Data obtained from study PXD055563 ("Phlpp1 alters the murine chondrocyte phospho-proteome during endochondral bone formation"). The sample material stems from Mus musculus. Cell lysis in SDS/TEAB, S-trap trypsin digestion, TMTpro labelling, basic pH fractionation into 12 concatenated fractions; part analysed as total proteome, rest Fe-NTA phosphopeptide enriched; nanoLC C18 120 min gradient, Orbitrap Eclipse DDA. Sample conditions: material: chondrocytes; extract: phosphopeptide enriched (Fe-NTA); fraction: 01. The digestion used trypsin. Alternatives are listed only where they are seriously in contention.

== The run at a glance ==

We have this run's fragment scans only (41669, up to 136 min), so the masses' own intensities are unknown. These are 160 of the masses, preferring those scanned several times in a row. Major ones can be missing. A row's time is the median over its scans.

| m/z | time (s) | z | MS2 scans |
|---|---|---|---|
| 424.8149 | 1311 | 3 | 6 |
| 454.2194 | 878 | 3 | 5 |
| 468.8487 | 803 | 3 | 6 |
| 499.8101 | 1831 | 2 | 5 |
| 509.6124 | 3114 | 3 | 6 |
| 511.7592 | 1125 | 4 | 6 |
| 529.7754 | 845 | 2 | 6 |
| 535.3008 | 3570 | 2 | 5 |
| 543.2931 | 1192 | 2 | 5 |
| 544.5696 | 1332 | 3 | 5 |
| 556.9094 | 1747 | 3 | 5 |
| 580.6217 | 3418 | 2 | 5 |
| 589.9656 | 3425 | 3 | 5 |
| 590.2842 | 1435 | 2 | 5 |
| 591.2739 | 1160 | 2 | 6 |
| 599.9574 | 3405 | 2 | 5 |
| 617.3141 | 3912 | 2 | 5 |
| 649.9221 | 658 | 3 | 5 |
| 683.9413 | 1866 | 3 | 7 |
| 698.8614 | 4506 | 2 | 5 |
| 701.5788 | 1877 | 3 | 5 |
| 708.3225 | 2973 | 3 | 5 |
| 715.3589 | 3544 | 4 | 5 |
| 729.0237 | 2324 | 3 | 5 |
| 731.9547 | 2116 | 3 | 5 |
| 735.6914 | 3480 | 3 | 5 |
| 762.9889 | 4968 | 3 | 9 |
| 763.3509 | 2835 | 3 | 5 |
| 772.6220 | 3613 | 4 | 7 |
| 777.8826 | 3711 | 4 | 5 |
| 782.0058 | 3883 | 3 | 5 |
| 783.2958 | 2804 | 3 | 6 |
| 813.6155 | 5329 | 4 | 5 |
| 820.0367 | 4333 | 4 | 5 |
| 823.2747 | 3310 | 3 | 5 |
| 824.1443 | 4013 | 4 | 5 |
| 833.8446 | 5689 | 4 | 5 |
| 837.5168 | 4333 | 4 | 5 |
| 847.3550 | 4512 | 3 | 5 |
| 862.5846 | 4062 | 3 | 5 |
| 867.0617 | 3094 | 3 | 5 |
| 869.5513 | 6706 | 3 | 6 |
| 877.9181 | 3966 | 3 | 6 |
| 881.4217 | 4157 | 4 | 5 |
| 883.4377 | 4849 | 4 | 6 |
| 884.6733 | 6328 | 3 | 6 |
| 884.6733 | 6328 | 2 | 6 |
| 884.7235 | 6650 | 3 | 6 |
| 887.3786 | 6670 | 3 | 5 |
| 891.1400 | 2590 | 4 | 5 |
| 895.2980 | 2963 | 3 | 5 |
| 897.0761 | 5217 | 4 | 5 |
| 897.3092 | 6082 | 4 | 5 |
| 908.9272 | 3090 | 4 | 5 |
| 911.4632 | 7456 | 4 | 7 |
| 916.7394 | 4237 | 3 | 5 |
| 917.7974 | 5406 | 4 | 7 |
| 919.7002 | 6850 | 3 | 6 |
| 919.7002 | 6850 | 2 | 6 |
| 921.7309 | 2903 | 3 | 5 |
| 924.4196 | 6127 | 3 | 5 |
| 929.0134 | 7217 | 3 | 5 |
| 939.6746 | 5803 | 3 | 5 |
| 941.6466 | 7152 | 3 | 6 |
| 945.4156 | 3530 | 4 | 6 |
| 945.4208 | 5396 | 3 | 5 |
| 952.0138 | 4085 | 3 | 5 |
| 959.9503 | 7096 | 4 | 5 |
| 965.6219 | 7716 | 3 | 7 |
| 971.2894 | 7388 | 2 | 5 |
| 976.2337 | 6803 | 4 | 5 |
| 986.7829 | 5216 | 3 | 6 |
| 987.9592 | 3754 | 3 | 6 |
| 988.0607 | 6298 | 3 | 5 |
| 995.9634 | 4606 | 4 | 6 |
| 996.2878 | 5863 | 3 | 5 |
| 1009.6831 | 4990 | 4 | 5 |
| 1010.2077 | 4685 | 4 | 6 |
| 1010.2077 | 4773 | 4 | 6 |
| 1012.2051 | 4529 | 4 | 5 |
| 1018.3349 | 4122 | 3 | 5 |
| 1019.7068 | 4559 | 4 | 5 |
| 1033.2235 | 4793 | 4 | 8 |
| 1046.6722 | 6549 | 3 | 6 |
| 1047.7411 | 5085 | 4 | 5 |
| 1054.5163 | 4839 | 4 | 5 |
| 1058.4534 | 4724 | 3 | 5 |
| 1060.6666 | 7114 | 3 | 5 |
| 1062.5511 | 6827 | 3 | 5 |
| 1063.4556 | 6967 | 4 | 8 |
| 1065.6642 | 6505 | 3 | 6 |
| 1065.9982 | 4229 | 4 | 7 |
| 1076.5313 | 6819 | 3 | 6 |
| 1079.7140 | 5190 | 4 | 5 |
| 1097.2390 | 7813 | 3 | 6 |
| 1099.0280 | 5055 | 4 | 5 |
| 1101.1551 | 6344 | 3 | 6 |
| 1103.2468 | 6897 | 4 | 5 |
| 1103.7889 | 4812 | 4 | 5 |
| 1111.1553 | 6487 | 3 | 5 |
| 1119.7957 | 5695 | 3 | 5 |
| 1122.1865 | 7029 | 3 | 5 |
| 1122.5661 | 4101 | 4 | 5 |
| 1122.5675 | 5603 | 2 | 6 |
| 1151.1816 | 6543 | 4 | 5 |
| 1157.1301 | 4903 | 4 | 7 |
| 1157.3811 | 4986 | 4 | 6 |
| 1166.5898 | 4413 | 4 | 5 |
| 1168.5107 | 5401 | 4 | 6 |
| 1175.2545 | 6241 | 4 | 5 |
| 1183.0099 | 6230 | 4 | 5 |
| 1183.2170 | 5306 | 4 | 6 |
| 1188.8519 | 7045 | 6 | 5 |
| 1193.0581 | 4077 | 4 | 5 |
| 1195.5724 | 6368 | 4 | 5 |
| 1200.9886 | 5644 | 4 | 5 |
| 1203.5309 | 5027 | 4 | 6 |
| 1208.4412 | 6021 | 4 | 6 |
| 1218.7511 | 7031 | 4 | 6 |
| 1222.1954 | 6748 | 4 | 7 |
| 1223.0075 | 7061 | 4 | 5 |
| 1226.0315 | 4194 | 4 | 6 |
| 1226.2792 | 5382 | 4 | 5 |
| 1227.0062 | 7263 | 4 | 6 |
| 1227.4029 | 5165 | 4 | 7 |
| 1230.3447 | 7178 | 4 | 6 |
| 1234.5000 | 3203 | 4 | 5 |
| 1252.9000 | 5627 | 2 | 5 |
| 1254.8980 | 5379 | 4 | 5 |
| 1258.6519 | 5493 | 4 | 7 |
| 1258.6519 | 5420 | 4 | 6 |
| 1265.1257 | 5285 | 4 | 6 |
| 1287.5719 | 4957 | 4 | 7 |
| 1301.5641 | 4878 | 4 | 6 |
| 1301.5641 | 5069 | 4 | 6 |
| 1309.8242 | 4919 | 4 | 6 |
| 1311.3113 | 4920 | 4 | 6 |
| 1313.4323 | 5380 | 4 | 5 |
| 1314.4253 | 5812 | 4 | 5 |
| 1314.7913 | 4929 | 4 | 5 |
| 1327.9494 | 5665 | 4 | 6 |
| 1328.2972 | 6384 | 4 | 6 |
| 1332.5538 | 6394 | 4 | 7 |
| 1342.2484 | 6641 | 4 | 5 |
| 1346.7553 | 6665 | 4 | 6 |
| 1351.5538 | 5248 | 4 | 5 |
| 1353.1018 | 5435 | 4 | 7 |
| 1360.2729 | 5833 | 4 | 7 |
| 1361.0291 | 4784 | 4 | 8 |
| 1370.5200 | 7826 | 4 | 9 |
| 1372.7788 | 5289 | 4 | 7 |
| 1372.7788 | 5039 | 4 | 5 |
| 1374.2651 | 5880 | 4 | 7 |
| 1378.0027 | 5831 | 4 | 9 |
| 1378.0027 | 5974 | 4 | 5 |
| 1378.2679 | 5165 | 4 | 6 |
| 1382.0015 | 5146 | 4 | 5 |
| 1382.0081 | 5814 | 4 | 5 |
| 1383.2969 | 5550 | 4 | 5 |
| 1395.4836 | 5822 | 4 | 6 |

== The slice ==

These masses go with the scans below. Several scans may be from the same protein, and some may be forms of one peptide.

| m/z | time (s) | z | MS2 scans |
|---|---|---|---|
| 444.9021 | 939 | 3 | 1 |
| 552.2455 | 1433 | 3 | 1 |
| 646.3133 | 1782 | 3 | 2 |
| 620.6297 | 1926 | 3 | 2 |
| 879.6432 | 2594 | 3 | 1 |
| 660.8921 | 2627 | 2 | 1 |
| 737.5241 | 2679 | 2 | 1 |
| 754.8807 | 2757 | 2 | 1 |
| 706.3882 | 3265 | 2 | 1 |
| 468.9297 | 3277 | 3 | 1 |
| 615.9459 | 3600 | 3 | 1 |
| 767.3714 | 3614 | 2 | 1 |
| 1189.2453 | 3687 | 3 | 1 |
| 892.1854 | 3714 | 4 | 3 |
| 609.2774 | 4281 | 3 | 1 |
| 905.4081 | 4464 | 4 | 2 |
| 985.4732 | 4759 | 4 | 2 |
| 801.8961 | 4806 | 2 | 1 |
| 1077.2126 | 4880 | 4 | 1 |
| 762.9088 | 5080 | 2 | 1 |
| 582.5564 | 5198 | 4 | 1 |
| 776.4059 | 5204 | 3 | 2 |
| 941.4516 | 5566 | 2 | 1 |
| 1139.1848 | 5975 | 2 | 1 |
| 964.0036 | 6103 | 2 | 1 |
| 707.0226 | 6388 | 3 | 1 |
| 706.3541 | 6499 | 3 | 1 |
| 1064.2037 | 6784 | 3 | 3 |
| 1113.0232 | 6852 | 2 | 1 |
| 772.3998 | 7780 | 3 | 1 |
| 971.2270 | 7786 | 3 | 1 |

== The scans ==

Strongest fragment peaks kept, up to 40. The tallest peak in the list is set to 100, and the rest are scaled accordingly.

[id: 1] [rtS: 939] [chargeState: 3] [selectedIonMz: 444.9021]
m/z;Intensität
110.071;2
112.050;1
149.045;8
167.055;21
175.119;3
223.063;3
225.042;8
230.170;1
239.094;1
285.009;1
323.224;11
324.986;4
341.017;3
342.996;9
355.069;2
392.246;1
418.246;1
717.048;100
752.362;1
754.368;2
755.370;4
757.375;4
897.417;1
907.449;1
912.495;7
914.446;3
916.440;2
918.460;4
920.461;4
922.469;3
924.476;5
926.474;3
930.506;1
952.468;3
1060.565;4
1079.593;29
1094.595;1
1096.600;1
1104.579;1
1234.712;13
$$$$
Top hit: no reliable match

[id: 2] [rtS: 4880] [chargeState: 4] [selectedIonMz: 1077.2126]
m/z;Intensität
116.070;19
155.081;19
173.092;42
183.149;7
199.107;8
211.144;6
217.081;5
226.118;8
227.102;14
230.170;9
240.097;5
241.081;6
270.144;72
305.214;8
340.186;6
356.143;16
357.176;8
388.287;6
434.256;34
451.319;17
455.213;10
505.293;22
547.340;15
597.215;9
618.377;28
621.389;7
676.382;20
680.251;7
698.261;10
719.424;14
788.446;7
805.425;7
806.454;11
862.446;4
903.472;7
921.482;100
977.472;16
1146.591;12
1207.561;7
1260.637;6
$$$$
Top hit: (+304.21)-EALTSDPQNNQEQGSYPEEGSDT(+79.97)PLEDSATDTASSPGP
Estimated probability: 25%
Next best: (+304.21)-EALTSDPQNNQEQGSYPEEGSDTPLEDS(+79.97)ATDTASSPGP 15%; (+304.21)-EALTSDPQNNQEQGSYPEEGS(+79.97)DTPLEDSATDTASSPGP 10%; (+304.21)-EALTSDPQNNQEQGS(+79.97)YPEEGSDTPLEDSATDTASSPGP 10%
Peak labels for the leading candidate:
* 921.482 = b6
* 270.144 = y3
* 173.092 = y2
* 434.256 = b1
* 618.377 = b3
* 505.293 = b2
* 155.081 = y2-H2O
* 116.070 = y1
* 356.143 = internal PEE
* 227.102 = internal PE
* 719.424 = b4
* 1146.591 = b8
* 806.454 = b5
* 455.213 = internal PLED
* 357.176 = y4
* 305.214 = cleaved tag
* 199.107 = internal PE-CO
* 226.118 = internal PQ
* 903.472 = b6-H2O
* 183.149 = internal PL-CO
* 788.446 = b5-H2O
* 211.144 = internal PL
* 1260.637 = b9
* 340.186 = internal PLE
* 217.081 = internal TD

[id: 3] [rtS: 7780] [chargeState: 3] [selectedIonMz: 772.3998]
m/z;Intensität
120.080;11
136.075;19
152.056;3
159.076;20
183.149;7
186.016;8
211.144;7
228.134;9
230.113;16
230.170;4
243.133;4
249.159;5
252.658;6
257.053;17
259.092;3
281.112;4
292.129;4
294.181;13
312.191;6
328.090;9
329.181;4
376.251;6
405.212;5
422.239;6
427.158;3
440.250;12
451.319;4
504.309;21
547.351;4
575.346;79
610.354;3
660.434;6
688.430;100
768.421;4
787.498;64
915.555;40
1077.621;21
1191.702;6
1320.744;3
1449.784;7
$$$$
Top hit: (+304.21)-AQALVQYLEEPLTQVAAS(+79.97)
Estimated probability: 99%
Peak labels:
* 688.430 = b4
* 575.346 = b3
* 787.498 = b5
* 915.555 = b6
* 504.309 = b2
* 159.076 = y2-H3PO4
* 136.075 = imm(Y)
* 257.053 = y2
* 230.113 = y3-H3PO4
* 294.181 = internal PLT-H2O
* 440.250 = internal PLTQ
* 328.090 = y3
* 228.134 = internal VQ
* 186.016 = y1
* 183.149 = internal PL-CO
* 1449.784 = b10
* 211.144 = internal PL
* 376.251 = b1
* 1191.702 = b8
* 312.191 = internal PLT
* 660.434 = a4
* 405.212 = internal QYL
* 329.181 = y4-H3PO4
* 547.351 = a3
* 292.129 = internal QY
* 768.421 = y8-H3PO4
* 243.133 = internal LE
* 259.092 = internal EE
* 427.158 = y4
* 610.354 = internal PLTQVA
* 1320.744 = b9

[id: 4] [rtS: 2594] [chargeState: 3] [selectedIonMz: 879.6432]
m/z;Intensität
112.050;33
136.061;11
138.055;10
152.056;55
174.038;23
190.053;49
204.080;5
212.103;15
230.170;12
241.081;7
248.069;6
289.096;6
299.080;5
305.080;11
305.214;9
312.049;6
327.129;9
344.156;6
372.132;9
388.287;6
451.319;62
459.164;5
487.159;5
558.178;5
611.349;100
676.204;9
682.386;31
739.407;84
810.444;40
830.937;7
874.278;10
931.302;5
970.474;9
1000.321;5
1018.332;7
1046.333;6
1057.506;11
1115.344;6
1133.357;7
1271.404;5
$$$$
Top hit: (+42.01)-M(+15.99)DPNC(+57.02)S(+79.97)C(+57.02)ASDGSC(+57.02)SC(+57.02)AGAC(+57.02)K(+304.21)
Estimated probability: 35%
Next best: (+42.01)-M(+15.99)DPNC(+57.02)SC(+57.02)ASDGS(+79.97)C(+57.02)SC(+57.02)AGAC(+57.02)K(+304.21) 30%; (+42.01)-M(+15.99)DPNC(+57.02)SC(+57.02)AS(+79.97)DGSC(+57.02)SC(+57.02)AGAC(+57.02)K(+304.21) 25%
Peak labels for the leading candidate:
* 611.349 = y2
* 739.407 = y4
* 451.319 = y1
* 190.053 = b1
* 810.444 = y5
* 682.386 = y3
* 212.103 = internal PN
* 305.080 = b2
* 1057.506 = y7
* 970.474 = y6
* 372.132 = internal PNC(+57.02)
* 676.204 = b5
* 305.214 = cleaved tag
* 327.129 = internal DPN
* 241.081 = b2-CH4SO
* 248.069 = internal SC(+57.02)
* 289.096 = internal C(+57.02)AG
* 487.159 = internal DPNC(+57.02)

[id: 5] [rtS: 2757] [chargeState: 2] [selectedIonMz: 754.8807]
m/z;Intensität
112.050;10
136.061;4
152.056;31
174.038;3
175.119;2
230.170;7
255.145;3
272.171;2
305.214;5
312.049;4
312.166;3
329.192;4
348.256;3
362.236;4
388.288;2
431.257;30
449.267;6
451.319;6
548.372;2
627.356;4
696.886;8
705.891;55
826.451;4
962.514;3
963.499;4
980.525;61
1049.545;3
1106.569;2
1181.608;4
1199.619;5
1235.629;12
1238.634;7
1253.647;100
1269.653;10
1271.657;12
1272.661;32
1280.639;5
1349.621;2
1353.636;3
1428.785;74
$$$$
Top hit: (+304.21)-GS(+79.97)PGAQGLQGPR
Estimated probability: 99%
Peak labels:
* 980.525 = y10
* 705.891 = precursor-H3PO4 2+
* 431.257 = b2-H3PO4
* 305.214 = cleaved tag
* 963.499 = y10-NH3
* 329.192 = y3
* 627.356 = y6
* 362.236 = b1
* 826.451 = y8
* 1049.545 = y11-H3PO4
* 255.145 = y2-NH3
* 312.166 = y3-NH3
* 175.119 = y1
* 272.171 = y2

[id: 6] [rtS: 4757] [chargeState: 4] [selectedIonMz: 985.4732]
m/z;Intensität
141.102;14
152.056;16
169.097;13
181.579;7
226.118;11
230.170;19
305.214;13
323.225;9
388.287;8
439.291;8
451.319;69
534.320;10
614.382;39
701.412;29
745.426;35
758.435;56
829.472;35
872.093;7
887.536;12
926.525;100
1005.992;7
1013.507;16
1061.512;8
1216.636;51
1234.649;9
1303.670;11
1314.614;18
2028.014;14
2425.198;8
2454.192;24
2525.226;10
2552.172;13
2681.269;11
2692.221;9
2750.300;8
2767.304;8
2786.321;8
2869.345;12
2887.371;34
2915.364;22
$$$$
Top hit: (+304.21)-TRNS(+79.97)GIWDSPELDRNPAEEASSSEPAGSYK(+304.21)
Estimated probability: 60%
Next best: (+304.21)-T(+79.97)RNSGIWDSPELDRNPAEEASSSEPAGSYK(+304.21) 25%
Peak labels for the leading candidate:
* 926.525 = y6
* 451.319 = y1
* 758.435 = y4
* 1216.636 = b8-H3PO4
* 614.382 = y2
* 745.426 = b4-H3PO4
* 829.472 = y5
* 701.412 = y3
* 2454.192 = b19-H3PO4
* 2915.364 = b24-H3PO4
* 1314.614 = b8
* 1013.507 = b6
* 141.102 = internal PA-CO
* 2028.014 = b15-H3PO4
* 305.214 = cleaved tag
* 2552.172 = b19
* 169.097 = internal PA
* 226.118 = internal PAG
* 1303.670 = b9-H3PO4
* 2525.226 = b20-H3PO4
* 2692.221 = b21-H2O
* 2786.321 = b23-H3PO4

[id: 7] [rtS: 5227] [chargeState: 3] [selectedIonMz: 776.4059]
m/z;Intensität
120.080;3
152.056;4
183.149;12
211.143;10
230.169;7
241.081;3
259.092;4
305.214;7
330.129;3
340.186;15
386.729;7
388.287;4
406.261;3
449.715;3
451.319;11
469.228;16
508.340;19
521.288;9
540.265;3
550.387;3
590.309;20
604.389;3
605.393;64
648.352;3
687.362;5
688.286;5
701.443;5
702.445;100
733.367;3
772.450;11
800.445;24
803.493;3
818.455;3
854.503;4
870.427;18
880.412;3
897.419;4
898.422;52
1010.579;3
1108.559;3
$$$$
Top hit: (+304.21)-TDS(+79.97)PLPLEEASTPPGK(+304.21)
Estimated probability: 99%
Peak labels:
* 702.445 = y4
* 605.393 = y3
* 898.422 = b5
* 800.445 = b5-H3PO4
* 590.309 = b3-H3PO4
* 508.340 = y2
* 870.427 = a5
* 469.228 = internal PLEE
* 340.186 = internal PLE
* 183.149 = internal PL-CO
* 451.319 = y1
* 211.143 = internal PL
* 521.288 = b2
* 305.214 = cleaved tag
* 688.286 = b3
* 687.362 = b4-H3PO4
* 259.092 = internal EE
* 540.265 = internal PLEEA
* 1108.559 = b7
* 880.412 = b5-H2O
* 330.129 = internal EEA
* 241.081 = internal EE-H2O
* 406.261 = b1
* 1010.579 = b7-H3PO4
* 803.493 = y5

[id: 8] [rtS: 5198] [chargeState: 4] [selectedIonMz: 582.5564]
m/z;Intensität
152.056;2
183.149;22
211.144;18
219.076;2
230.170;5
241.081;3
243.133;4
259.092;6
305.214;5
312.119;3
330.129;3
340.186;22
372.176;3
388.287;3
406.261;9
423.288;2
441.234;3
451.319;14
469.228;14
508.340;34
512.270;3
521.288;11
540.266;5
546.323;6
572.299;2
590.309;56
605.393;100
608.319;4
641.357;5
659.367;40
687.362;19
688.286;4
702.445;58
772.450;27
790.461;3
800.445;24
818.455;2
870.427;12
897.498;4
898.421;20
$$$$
The same neutral mass as scan 7, in a different charge state and at about the same time. Shared peaks include that scan's b1, b2, b3, b5, y1, y2, y3 and y4.
Top hit: (+304.21)-TDS(+79.97)PLPLEEASTPPGK(+304.21)
Estimated probability: 99%
Peak labels:
* 605.393 = y3
* 702.445 = y4
* 590.309 = b3-H3PO4
* 508.340 = y2
* 800.445 = b5-H3PO4
* 183.149 = internal PL-CO
* 340.186 = internal PLE
* 898.421 = b5
* 687.362 = b4-H3PO4
* 211.144 = internal PL
* 469.228 = internal PLEE
* 451.319 = y1
* 870.427 = a5
* 521.288 = b2
* 406.261 = b1
* 259.092 = internal EE
* 305.214 = cleaved tag
* 540.266 = internal PLEEA
* 243.133 = internal LE
* 897.498 = b6-H3PO4
* 688.286 = b3
* 330.129 = internal EEA
* 241.081 = internal EE-H2O
* 372.176 = internal LEE
* 312.119 = internal EEA-H2O

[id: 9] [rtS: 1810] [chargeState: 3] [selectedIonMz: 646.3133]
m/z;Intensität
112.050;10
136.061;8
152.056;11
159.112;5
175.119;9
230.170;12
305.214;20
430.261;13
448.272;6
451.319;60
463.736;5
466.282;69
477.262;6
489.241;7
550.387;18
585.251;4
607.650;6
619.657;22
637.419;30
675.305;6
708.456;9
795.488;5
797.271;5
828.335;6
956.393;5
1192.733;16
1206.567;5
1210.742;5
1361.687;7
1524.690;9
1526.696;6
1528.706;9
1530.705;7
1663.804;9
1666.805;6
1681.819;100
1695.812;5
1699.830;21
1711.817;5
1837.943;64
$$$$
Top hit: (+304.21)-GDK(+304.21)GES(+79.97)GEQGER
Estimated probability: 90%
Peak labels:
* 305.214 = cleaved tag
* 175.119 = y1
* 489.241 = y4
* 477.262 = b2
* 675.305 = y6

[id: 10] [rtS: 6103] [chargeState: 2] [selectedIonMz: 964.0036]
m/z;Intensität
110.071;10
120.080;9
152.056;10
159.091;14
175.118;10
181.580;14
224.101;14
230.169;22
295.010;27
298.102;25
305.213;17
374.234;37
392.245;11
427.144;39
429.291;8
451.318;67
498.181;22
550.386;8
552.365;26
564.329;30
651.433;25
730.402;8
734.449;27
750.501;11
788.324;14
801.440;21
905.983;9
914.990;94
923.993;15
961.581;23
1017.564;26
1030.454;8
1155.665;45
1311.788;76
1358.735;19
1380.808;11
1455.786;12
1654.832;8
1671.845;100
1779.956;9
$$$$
Top hit: (+304.21)-S(+79.97)PPPFPGEPWK(+304.21)
Estimated probability: 99%
Peak labels:
* 451.318 = y1
* 734.449 = y3
* 1017.564 = y6
* 1358.735 = y9
* 305.213 = cleaved tag
* 159.091 = imm(W)
* 1455.786 = y10
* 120.080 = imm(F)

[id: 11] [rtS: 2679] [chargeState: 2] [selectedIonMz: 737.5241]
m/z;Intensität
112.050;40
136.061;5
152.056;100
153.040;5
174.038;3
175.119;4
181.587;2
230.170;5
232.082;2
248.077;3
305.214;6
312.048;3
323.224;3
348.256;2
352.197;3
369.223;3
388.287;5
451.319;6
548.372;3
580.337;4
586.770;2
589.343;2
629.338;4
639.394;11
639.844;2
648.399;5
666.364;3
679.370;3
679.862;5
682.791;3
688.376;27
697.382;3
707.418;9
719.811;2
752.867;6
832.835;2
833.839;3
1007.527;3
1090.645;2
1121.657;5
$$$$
Top hit: no reliable match

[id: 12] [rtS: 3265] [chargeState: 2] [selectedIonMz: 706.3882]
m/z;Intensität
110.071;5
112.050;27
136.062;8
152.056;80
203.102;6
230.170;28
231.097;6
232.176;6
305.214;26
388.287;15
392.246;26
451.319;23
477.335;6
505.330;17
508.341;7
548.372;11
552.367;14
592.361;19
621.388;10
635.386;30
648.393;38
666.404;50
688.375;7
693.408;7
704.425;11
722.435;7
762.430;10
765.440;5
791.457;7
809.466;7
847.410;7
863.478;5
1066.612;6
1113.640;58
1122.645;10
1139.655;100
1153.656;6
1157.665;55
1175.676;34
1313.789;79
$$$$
Top hit: (+304.21)-SISTS(+79.97)TK(+304.21)
Estimated probability: 98%
Peak labels:
* 392.246 = b1
* 305.214 = cleaved tag
* 451.319 = y1
* 592.361 = b3
* 505.330 = b2
* 552.367 = y2
* 621.388 = y3-H3PO4
* 762.430 = b5-H3PO4
* 809.466 = y5-H3PO4
* 693.408 = b4
* 722.435 = y4-H3PO4
* 477.335 = a2
* 863.478 = b6-H3PO4

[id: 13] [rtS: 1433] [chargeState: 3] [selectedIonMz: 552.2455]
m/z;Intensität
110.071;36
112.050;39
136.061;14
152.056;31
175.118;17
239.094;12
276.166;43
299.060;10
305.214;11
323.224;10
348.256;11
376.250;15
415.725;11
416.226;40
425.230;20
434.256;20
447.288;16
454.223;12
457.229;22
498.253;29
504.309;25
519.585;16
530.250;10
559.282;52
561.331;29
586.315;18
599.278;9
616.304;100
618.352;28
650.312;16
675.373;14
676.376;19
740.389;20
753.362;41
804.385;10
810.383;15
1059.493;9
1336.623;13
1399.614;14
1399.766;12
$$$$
Top hit: (+304.21)-EM(+15.99)S(+79.97)PGHGPGETR
Estimated probability: 99%
Peak labels:
* 616.304 = y6
* 559.282 = y5
* 276.166 = y2
* 753.362 = y7
* 110.071 = imm(H)
* 434.256 = b1
* 175.118 = y1
* 650.312 = b3-H3PO4
* 519.585 = precursor-H3PO4 3+
* 810.383 = y8
* 454.223 = y9 2+
* 305.214 = cleaved tag
* 804.385 = b5-H3PO4
* 599.278 = y6-NH3

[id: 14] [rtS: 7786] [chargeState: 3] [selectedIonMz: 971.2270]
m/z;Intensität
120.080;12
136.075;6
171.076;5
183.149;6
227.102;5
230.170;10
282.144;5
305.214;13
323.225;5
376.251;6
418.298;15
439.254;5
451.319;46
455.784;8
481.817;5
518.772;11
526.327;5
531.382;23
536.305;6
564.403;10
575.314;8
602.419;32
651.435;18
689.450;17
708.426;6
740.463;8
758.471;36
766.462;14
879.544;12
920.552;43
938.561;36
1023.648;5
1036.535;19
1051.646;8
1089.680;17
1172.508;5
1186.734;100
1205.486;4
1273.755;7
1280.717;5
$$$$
Top hit: (+304.21)-LIASS(+79.97)PTLISGITSPPLLDSIK(+304.21)
Estimated probability: 98%
Peak labels:
* 1186.734 = y8
* 451.319 = y1
* 920.552 = y15-H2O 2+
* 938.561 = precursor-H3PO4 3+
* 758.471 = b5-H3PO4
* 602.419 = b3
* 531.382 = b2
* 1036.535 = b7-H2O
* 651.435 = y3
* 689.450 = b4
* 1089.680 = y7
* 418.298 = b1
* 766.462 = y4
* 305.214 = cleaved tag
* 879.544 = y5
* 564.403 = y2
* 1273.755 = y9
* 536.305 = internal PPLLD
* 439.254 = internal PLLD
* 1280.717 = b9
* 282.144 = internal SPP

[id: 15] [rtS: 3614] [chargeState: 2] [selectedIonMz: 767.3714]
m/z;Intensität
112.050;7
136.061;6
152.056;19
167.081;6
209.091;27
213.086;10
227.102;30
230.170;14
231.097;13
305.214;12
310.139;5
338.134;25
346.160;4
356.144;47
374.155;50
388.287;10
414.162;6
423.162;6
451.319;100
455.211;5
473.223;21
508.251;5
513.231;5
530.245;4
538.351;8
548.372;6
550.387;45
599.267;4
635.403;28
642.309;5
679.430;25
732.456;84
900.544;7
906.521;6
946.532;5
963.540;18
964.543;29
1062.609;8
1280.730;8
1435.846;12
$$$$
Top hit: (+42.01)-TTEVGS(+79.97)ASEVK(+304.21)
Estimated probability: 75%
Next best: (+42.01)-TTEVGSAS(+79.97)EVK(+304.21) 20%
Peak labels for the leading candidate:
* 451.319 = y1
* 374.155 = b3
* 356.144 = b3-H2O
* 550.387 = y2
* 227.102 = b2-H2O
* 679.430 = y3
* 473.223 = b4
* 963.540 = y7-H3PO4
* 231.097 = internal TE
* 305.214 = cleaved tag
* 213.086 = internal TE-H2O
* 1062.609 = y8-H3PO4
* 906.521 = y6-H3PO4
* 455.211 = b4-H2O
* 599.267 = b6-H3PO4
* 346.160 = a3
* 530.245 = b5

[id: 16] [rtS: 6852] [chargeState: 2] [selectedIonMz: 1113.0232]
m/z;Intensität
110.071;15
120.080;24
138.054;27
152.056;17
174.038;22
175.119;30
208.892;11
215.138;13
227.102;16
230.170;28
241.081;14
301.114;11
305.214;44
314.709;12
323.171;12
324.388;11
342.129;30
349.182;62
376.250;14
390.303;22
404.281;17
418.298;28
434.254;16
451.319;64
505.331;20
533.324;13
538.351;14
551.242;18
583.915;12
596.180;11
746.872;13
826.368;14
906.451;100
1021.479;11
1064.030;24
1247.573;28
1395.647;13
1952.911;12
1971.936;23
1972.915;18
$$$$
Top hit: (+304.21)-LSTGS(+79.97)FPEDLLESDSSR as its M+1 isotope
Estimated probability: 60%
Next best: (+304.21)-LST(+79.97)GSFPEDLLESDSSR as its M+1 isotope 30%
Peak labels for the leading candidate:
* 906.451 = y8
* 349.182 = y3
* 305.214 = cleaved tag
* 342.129 = internal PED
* 175.119 = y1
* 1247.573 = y11
* 418.298 = b1
* 120.080 = imm(F)
* 390.303 = a1
* 505.331 = b2
* 551.242 = y5
* 1021.479 = y9

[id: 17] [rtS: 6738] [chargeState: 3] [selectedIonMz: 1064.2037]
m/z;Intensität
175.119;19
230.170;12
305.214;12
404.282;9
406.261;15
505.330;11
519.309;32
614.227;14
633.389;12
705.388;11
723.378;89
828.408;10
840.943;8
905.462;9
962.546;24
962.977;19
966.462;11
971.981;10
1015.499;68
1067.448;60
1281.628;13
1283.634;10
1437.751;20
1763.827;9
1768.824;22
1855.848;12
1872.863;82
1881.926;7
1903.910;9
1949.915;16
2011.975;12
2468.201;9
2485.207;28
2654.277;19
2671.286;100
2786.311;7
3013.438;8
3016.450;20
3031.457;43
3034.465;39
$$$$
Top hit: (+304.21)-VDIPQQPMGIIAVANDTNSC(+57.02)ELSPC(+57.02)R as its M+1 isotope
Estimated probability: 35%
Next best: (+304.21)-TFQHHPM(+15.99)TRAFLFYGLTTQTMEGR 5%
Peak labels for the leading candidate:
* 519.309 = b2
* 175.119 = y1
* 305.214 = cleaved tag
* 404.282 = b1
* 2786.311 = y25

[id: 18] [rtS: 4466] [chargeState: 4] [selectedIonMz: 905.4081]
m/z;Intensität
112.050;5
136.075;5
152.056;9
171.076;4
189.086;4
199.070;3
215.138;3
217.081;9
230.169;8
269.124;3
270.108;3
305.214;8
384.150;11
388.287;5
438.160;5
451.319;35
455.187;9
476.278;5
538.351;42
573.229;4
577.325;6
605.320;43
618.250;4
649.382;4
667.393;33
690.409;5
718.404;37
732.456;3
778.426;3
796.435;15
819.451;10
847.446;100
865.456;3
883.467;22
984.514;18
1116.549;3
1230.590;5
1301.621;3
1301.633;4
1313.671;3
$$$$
Top hit: (+304.21)-GNEIEPGN(+0.98)NAY(+79.97)GSQSDTDASELTSEESK(+304.21)
Estimated probability: 85%
Next best: (+304.21)-GNEIEPGNN(+0.98)AY(+79.97)GSQSDTDASELTSEESK(+304.21) 5%
Peak labels for the leading candidate:
* 847.446 = b5
* 605.320 = b3
* 538.351 = y2
* 718.404 = b4
* 451.319 = y1
* 667.393 = y3
* 883.467 = y5
* 984.514 = y6
* 796.435 = y4
* 384.150 = internal PGN(+0.98)N
* 819.451 = a5
* 217.081 = internal DT
* 455.187 = internal PGN(+0.98)NA
* 305.214 = cleaved tag
* 577.325 = a3
* 1230.590 = b9
* 476.278 = b2
* 690.409 = a4
* 136.075 = imm(Y)
* 649.382 = y3-H2O
* 171.076 = internal TS-H2O
* 189.086 = internal TS
* 1301.633 = b10
* 1313.671 = y9
* 215.138 = internal LT
* 199.070 = internal DT-H2O
* 865.456 = y5-H2O
* 778.426 = y4-H2O
* 270.108 = internal PGN(+0.98)
* 1116.549 = b8

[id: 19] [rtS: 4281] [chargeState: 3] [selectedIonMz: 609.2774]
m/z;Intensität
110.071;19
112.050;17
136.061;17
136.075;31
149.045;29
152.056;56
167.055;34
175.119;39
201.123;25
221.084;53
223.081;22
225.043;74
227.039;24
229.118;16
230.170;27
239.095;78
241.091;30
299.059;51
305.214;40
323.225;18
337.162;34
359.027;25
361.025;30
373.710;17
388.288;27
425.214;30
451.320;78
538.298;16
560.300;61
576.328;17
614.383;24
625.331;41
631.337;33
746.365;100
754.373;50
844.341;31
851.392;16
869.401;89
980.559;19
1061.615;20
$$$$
Top hit: (+304.21)-GS(+79.97)EADIDESLYSR
Estimated probability: 99%
Peak labels:
* 746.365 = b5-H3PO4
* 869.401 = y7
* 560.300 = b3-H3PO4
* 754.373 = y6
* 625.331 = y5
* 305.214 = cleaved tag
* 175.119 = y1
* 631.337 = b4-H3PO4
* 844.341 = b5
* 136.075 = imm(Y)
* 425.214 = y3
* 538.298 = y4
* 851.392 = y7-H2O

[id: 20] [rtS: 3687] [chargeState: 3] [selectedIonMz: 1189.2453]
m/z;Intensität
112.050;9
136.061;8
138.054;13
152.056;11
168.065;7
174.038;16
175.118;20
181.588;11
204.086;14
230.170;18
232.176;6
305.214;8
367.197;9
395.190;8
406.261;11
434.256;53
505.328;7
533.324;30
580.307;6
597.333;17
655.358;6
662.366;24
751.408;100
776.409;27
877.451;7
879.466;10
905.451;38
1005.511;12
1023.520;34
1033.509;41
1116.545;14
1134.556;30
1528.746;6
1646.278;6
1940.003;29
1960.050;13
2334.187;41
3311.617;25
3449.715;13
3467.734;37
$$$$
Top hit: (+304.21)-EVENEQTPVS(+79.97)EPEEEK(+304.21)GSQPGPPVER
Estimated probability: 98%
Peak labels:
* 751.408 = y7
* 434.256 = b1
* 2334.187 = y19-H3PO4
* 1033.509 = b6
* 905.451 = b5
* 1023.520 = y10
* 533.324 = b2
* 1134.556 = b7
* 1940.003 = y15
* 776.409 = b4
* 662.366 = b3
* 175.118 = y1
* 597.333 = y5
* 1116.545 = b7-H2O
* 1005.511 = y10-H2O
* 406.261 = a1
* 879.466 = y8
* 305.214 = cleaved tag
* 877.451 = a5
* 505.328 = a2
* 580.307 = y5-NH3
* 1528.746 = b11-H3PO4

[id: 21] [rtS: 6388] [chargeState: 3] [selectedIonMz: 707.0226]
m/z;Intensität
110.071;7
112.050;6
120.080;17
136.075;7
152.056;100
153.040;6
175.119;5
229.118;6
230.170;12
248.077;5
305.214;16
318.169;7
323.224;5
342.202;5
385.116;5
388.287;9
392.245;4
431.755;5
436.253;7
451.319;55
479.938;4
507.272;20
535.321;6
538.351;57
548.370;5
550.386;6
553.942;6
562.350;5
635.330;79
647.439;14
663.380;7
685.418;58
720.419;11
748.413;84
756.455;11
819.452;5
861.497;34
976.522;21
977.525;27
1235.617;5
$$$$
Top hit: (+304.21)-SDQLLDMS(+79.97)SAFSK(+304.21) as its M+2 isotope
Estimated probability: 60%
Next best: (+304.21)-SDQLLDMSS(+79.97)AFSK(+304.21) as its M+2 isotope 40%
Peak labels for the leading candidate:
* 748.413 = b4
* 635.330 = b3
* 685.418 = y3
* 538.351 = y2
* 451.319 = y1
* 861.497 = b5
* 977.525 = b6 M+1
* 976.522 = b6
* 507.272 = b2
* 120.080 = imm(F)
* 305.214 = cleaved tag
* 756.455 = y4
* 720.419 = a4
* 229.118 = internal LD
* 342.202 = internal LLD
* 392.245 = b1

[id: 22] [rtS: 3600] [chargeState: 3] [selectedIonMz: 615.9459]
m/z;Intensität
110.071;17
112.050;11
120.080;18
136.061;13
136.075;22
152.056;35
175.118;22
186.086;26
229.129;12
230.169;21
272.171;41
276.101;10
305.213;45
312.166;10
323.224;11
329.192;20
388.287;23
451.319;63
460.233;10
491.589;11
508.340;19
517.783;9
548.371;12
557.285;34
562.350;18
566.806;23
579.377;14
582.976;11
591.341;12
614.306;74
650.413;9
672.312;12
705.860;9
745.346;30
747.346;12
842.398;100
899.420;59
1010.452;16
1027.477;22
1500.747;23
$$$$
Top hit: AGGAQMGVM(+15.99)QGPMGPMGPR
Estimated probability: 90%
Next best: AGGAQM(+15.99)GVMQGPMGPMGPR 5%
Peak labels for the leading candidate:
* 842.398 = y8
* 614.306 = y6
* 899.420 = y9
* 272.171 = y2
* 557.285 = y5
* 745.346 = y7
* 186.086 = b3
* 1027.477 = y10
* 175.118 = y1
* 329.192 = y3
* 1010.452 = y10-NH3
* 672.312 = b8
* 312.166 = y3-NH3
* 276.101 = internal M(+15.99)Q
* 460.233 = y4

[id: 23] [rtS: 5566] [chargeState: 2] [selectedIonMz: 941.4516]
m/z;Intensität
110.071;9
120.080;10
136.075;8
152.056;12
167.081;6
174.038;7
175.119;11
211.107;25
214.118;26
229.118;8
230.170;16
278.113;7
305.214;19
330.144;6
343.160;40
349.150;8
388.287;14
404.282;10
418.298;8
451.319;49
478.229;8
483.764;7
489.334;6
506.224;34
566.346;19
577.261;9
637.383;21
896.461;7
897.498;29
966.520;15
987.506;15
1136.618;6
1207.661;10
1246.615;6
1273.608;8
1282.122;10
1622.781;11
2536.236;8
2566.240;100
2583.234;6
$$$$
Top hit: (+42.01)-SVNYAAGLS(+79.97)PYADK(+304.21)
Estimated probability: 99%
Peak labels:
* 451.319 = y1
* 343.160 = b3
* 506.224 = b4
* 897.498 = y5
* 214.118 = internal VN
* 211.107 = b2-H2O
* 637.383 = y3
* 305.214 = cleaved tag
* 566.346 = y2
* 966.520 = y6-H3PO4
* 1207.661 = y9-H3PO4
* 577.261 = b5
* 478.229 = a4
* 136.075 = imm(Y)
* 349.150 = internal NYA
* 229.118 = b2
* 278.113 = internal NY
* 1136.618 = y8-H3PO4

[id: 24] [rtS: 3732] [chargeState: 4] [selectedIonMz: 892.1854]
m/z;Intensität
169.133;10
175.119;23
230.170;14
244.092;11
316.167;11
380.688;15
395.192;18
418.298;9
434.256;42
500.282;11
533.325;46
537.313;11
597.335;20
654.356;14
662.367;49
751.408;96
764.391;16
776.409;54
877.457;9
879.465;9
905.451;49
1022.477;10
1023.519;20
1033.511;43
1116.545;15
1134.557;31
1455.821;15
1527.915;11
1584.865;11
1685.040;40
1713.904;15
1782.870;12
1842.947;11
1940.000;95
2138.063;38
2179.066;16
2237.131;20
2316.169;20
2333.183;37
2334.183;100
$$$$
Same neutral mass as scan 20, in a different charge state. Shared peaks include that scan's b6, b7, y1, y5, y7, y8, y10 and y15.
Top hit: (+304.21)-EVENEQTPVS(+79.97)EPEEEK(+304.21)GSQPGPPVER
Estimated probability: 99%
Peak labels:
* 2334.183 = y19-H3PO4
* 751.408 = y7
* 1940.000 = y15
* 776.409 = b4
* 662.367 = b3
* 905.451 = b5
* 533.325 = b2
* 1033.511 = b6
* 434.256 = b1
* 2138.063 = y17-H3PO4
* 1134.557 = b7
* 175.119 = y1
* 1023.519 = y10
* 2237.131 = y18-H3PO4
* 597.335 = y5
* 1455.821 = y11
* 1116.545 = b7-H2O
* 1713.904 = y13
* 654.356 = y6
* 1584.865 = y12
* 1842.947 = y14
* 244.092 = internal EN
* 500.282 = y4
* 877.457 = a5
* 879.465 = y8

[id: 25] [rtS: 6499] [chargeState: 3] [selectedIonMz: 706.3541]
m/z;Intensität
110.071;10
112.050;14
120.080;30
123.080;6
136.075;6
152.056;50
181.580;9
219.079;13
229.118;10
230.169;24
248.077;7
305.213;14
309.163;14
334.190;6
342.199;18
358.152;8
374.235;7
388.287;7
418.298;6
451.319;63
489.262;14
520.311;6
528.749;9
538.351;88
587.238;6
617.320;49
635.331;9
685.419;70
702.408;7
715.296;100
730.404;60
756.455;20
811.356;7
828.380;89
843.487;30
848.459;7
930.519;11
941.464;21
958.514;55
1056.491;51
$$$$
Top hit: (+304.21)-S(+79.97)DQLLDMSSAFSK(+304.21)
Estimated probability: 99%
Peak labels:
* 715.296 = b3
* 828.380 = b4
* 538.351 = y2
* 685.419 = y3
* 451.319 = y1
* 730.404 = b4-H3PO4
* 958.514 = b6-H3PO4
* 1056.491 = b6
* 617.320 = b3-H3PO4
* 843.487 = y5
* 120.080 = imm(F)
* 941.464 = b5
* 756.455 = y4
* 342.199 = internal LLD
* 489.262 = b2-H3PO4
* 305.213 = cleaved tag
* 219.079 = internal MS
* 930.519 = y6
* 229.118 = internal LD
* 811.356 = b4-NH3
* 587.238 = b2

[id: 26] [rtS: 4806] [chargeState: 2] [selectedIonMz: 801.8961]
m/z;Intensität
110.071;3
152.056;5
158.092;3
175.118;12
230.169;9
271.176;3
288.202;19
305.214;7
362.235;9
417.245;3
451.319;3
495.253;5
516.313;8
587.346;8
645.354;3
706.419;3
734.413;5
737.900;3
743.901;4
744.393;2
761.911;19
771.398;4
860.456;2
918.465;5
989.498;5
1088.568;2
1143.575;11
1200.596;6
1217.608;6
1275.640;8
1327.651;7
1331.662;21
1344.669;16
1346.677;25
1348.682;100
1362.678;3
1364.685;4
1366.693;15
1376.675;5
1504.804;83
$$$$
Top hit: (+304.21)-GPQFGS(+79.97)EVELR
Estimated probability: 99%
Peak labels:
* 288.202 = y2
* 175.118 = y1
* 1143.575 = y10-H3PO4
* 362.235 = b1
* 516.313 = y4
* 587.346 = b3
* 305.214 = cleaved tag
* 1217.608 = b9-H3PO4
* 734.413 = b4
* 989.498 = b7-H3PO4
* 918.465 = y8-H3PO4
* 771.398 = y7-H3PO4
* 417.245 = y3
* 645.354 = y5
* 158.092 = y1-NH3
* 271.176 = y2-NH3
* 706.419 = a4
* 1088.568 = b8-H3PO4
* 860.456 = b6-H3PO4

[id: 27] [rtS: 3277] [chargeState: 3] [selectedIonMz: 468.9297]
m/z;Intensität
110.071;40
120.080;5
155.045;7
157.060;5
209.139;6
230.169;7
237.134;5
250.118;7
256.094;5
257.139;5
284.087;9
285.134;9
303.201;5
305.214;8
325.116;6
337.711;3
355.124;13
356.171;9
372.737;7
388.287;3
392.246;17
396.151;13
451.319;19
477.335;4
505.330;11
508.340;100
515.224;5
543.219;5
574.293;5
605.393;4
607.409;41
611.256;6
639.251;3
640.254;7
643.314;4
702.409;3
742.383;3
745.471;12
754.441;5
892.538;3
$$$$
Top hit: (+304.21)-SLQS(+79.97)PGK(+304.21)
Estimated probability: 99%
Peak labels:
* 508.340 = y2
* 451.319 = y1
* 392.246 = b1
* 505.330 = b2
* 305.214 = cleaved tag
* 303.201 = y3 2+
* 605.393 = y3
* 477.335 = a2
* 337.711 = y4-H3PO4 2+
* 702.409 = b4-H3PO4

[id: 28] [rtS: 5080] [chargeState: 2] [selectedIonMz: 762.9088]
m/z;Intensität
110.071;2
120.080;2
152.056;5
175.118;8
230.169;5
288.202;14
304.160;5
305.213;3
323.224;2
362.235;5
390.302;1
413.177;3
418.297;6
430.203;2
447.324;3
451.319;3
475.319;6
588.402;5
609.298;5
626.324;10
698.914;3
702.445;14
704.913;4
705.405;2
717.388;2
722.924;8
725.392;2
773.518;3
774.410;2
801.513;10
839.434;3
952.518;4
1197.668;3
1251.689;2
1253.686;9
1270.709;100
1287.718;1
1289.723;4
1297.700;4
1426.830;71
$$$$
Top hit: (+304.21)-GIINVPVGS(+79.97)ER
Estimated probability: 99%
Peak labels:
* 702.445 = b4
* 801.513 = b5
* 626.324 = y6-H3PO4
* 175.118 = y1
* 475.319 = b2
* 588.402 = b3
* 304.160 = y2
* 362.235 = b1
* 952.518 = y9-H3PO4
* 305.213 = cleaved tag
* 839.434 = y8-H3PO4
* 773.518 = a5
* 447.324 = a2
* 725.392 = y7-H3PO4
* 430.203 = y4-H3PO4

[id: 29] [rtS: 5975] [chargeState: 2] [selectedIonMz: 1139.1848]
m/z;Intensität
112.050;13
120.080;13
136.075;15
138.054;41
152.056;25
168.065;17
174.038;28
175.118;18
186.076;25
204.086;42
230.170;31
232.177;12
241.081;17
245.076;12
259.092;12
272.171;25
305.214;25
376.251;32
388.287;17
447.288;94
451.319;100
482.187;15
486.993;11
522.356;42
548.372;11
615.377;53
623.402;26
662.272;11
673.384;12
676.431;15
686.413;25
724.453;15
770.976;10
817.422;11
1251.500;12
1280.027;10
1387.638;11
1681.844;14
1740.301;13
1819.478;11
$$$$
Top hit: no confident match

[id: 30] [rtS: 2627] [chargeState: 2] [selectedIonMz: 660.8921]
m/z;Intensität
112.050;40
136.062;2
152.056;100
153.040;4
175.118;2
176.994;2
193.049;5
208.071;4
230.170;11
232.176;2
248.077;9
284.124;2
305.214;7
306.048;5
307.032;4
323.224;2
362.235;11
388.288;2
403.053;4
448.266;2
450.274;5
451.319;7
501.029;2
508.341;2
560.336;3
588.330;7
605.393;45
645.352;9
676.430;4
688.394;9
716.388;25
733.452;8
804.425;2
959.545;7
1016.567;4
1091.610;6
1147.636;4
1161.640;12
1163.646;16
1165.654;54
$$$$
Top hit: (+304.21)-GPEGAPGK(+304.21)
Estimated probability: 99%
Peak labels:
* 605.393 = y3
* 716.388 = b5
* 362.235 = b1
* 645.352 = b4
* 688.394 = a5
* 733.452 = y5
* 588.330 = b3
* 451.319 = y1
* 959.545 = y7
* 305.214 = cleaved tag
* 676.430 = y4
* 560.336 = a3
* 508.341 = y2
* 284.124 = internal PEG

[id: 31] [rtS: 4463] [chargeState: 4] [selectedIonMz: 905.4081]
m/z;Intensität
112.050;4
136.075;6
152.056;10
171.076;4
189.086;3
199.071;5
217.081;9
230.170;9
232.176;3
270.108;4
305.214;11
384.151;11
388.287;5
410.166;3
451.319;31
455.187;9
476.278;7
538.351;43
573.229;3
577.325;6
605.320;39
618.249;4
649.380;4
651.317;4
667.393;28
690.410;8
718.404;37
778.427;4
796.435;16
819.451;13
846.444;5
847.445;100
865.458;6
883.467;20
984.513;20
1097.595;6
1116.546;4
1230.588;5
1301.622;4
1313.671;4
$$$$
Same precursor as scan 18 and at about the same time. The peaks in common include that scan's b10, y1, y2, y3, y4, y5, y6 and y9.
Top hit: (+304.21)-GNEIEPGN(+0.98)NAY(+79.97)GSQSDTDASELTSEESK(+304.21)
Estimated probability: 85%
Peak labels:
* 847.445 = b5
* 538.351 = y2
* 605.320 = b3
* 718.404 = b4
* 451.319 = y1
* 667.393 = y3
* 984.513 = y6
* 883.467 = y5
* 796.435 = y4
* 819.451 = a5
* 384.151 = internal PGN(+0.98)N
* 305.214 = cleaved tag
* 455.187 = internal PGN(+0.98)NA
* 217.081 = internal DT
* 690.410 = a4
* 476.278 = b2
* 577.325 = a3
* 1097.595 = y7
* 136.075 = imm(Y)
* 865.458 = y5-H2O
* 1230.588 = b9
* 199.071 = internal DT-H2O
* 649.380 = y3-H2O
* 171.076 = internal TS-H2O
* 1301.622 = b10
* 1313.671 = y9
* 1116.546 = b8
* 778.427 = y4-H2O
* 270.108 = internal PGN(+0.98)
* 189.086 = internal TS

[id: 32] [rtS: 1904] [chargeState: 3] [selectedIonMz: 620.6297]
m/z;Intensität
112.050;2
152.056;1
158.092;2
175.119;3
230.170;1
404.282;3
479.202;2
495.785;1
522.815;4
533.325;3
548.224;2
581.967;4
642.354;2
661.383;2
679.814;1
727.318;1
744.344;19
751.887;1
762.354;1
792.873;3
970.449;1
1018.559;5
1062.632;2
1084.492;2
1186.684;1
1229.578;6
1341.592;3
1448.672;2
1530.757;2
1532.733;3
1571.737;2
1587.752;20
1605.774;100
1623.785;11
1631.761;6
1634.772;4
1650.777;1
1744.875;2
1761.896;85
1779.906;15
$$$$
Top hit: (+304.21)-VEQNSRPVS(+79.97)C(+57.02)SGR
Estimated probability: 95%
Peak labels:
* 744.344 = y7-H3PO4
* 1229.578 = y11-H3PO4
* 1018.559 = b6
* 533.325 = b2
* 404.282 = b1
* 175.119 = y1
* 661.383 = b3
* 548.224 = y5-H3PO4
* 479.202 = y4
* 642.354 = b9-H3PO4 2+
* 1530.757 = b11-H3PO4
* 158.092 = y1-NH3
* 679.814 = y12-H3PO4 2+
* 762.354 = b10-H2O 2+

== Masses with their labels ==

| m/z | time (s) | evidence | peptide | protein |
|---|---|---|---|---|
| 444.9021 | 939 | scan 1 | unassigned | - |
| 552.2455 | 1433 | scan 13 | (+304.21)-EM(+15.99)S(+79.97)PGHGPGETR | Epb41l2 |
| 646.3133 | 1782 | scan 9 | (+304.21)-GDK(+304.21)GES(+79.97)GEQGER | Col2a1 |
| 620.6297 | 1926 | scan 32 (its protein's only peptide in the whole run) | (+304.21)-VEQNSRPVS(+79.97)C(+57.02)SGR | Wasl (rests on one peptide) |
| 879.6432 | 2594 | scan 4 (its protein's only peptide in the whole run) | (+42.01)-M(+15.99)DPNC(+57.02)S(+79.97)C(+57.02)ASDGSC(+57.02)SC(+57.02)AGAC(+57.02)K(+304.21) (site uncertain) | Mt2 (rests on one peptide) |
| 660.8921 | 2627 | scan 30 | (+304.21)-GPEGAPGK(+304.21) | Col2a1 |
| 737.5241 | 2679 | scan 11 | unassigned | - |
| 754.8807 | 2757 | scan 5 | (+304.21)-GS(+79.97)PGAQGLQGPR | Col2a1 |
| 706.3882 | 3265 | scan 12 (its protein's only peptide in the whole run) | (+304.21)-SISTS(+79.97)TK(+304.21) | Dnajb6 (rests on one peptide) |
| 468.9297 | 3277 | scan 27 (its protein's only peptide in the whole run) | (+304.21)-SLQS(+79.97)PGK(+304.21) | Il4r (rests on one peptide) |
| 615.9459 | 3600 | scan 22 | AGGAQMGVM(+15.99)QGPMGPMGPR (site uncertain) | Col2a1 |
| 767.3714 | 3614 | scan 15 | (+42.01)-TTEVGS(+79.97)ASEVK(+304.21) (site uncertain) | Epb41l2 |
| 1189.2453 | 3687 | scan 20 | (+304.21)-EVENEQTPVS(+79.97)EPEEEK(+304.21)GSQPGPPVER | Epb41l2 |
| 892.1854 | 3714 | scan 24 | (+304.21)-EVENEQTPVS(+79.97)EPEEEK(+304.21)GSQPGPPVER | Epb41l2 |
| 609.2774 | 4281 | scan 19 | (+304.21)-GS(+79.97)EADIDESLYSR | Uba1 |
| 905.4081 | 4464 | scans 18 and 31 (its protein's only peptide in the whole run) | (+304.21)-GNEIEPGN(+0.98)NAY(+79.97)GSQSDTDASELTSEESK(+304.21) | Abcb1b (rests on one peptide) |
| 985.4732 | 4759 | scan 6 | (+304.21)-TRNS(+79.97)GIWDSPELDRNPAEEASSSEPAGSYK(+304.21) (site uncertain) | Arhgef11 |
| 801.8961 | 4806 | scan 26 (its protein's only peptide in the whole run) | (+304.21)-GPQFGS(+79.97)EVELR | Ace (rests on one peptide) |
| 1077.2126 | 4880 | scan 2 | (+304.21)-EALTSDPQNNQEQGSYPEEGSDT(+79.97)PLEDSATDTASSPGP (only a guess) | Arhgef11, if the peptide is right |
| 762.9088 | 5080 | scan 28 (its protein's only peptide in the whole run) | (+304.21)-GIINVPVGS(+79.97)ER | Golm1 (rests on one peptide) |
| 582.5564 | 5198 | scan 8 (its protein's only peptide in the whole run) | (+304.21)-TDS(+79.97)PLPLEEASTPPGK(+304.21) | Tmem115 (rests on one peptide) |
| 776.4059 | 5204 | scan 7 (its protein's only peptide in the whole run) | (+304.21)-TDS(+79.97)PLPLEEASTPPGK(+304.21) | Tmem115 (rests on one peptide) |
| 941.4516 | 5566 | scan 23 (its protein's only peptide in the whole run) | (+42.01)-SVNYAAGLS(+79.97)PYADK(+304.21) | Sirt6 (rests on one peptide) |
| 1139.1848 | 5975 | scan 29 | unassigned | - |
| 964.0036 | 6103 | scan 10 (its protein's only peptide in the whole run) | (+304.21)-S(+79.97)PPPFPGEPWK(+304.21) | Hspb8 (rests on one peptide) |
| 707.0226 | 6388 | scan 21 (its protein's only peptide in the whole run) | (+304.21)-SDQLLDMS(+79.97)SAFSK(+304.21) as its M+2 isotope (site uncertain) | Vamp5 (rests on one peptide) |
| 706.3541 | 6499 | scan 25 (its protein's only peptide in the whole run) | (+304.21)-S(+79.97)DQLLDMSSAFSK(+304.21) | Vamp5 (rests on one peptide) |
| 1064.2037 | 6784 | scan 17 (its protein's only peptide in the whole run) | (+304.21)-VDIPQQPMGIIAVANDTNSC(+57.02)ELSPC(+57.02)R as its M+1 isotope (only a guess) | Lrp1, if the peptide is right (rests on one peptide) |
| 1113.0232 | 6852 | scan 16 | (+304.21)-LSTGS(+79.97)FPEDLLESDSSR as its M+1 isotope (site uncertain) | Arhgef11 |
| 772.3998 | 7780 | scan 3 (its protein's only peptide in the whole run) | (+304.21)-AQALVQYLEEPLTQVAAS(+79.97) | Lamtor2 (rests on one peptide) |
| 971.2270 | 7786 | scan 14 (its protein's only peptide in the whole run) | (+304.21)-LIASS(+79.97)PTLISGITSPPLLDSIK(+304.21) | Zfp362 (rests on one peptide) |

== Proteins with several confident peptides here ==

- Scans 5, 9, 22 and 30: 4 peptides of Collagen alpha-1(II) chain (Col2a1, P28481). These scans cover residues 191-209, 708-719, 774-781 and 1116-1127 of its 1487 residues.
- Scans 6 and 16: 2 peptides of Rho guanine nucleotide exchange factor 11 (Arhgef11, Q68FM7). These scans cover residues 618-634 and 1318-1347 of its 1552 residues. Scan 2 may belong here too.
- Scans 13, 15, 20 and 24: 3 peptides of Band 4.1-like protein 2 (Epb41l2, O70318). These scans cover residues 2-12, 29-54 and 696-707 of its 988 residues.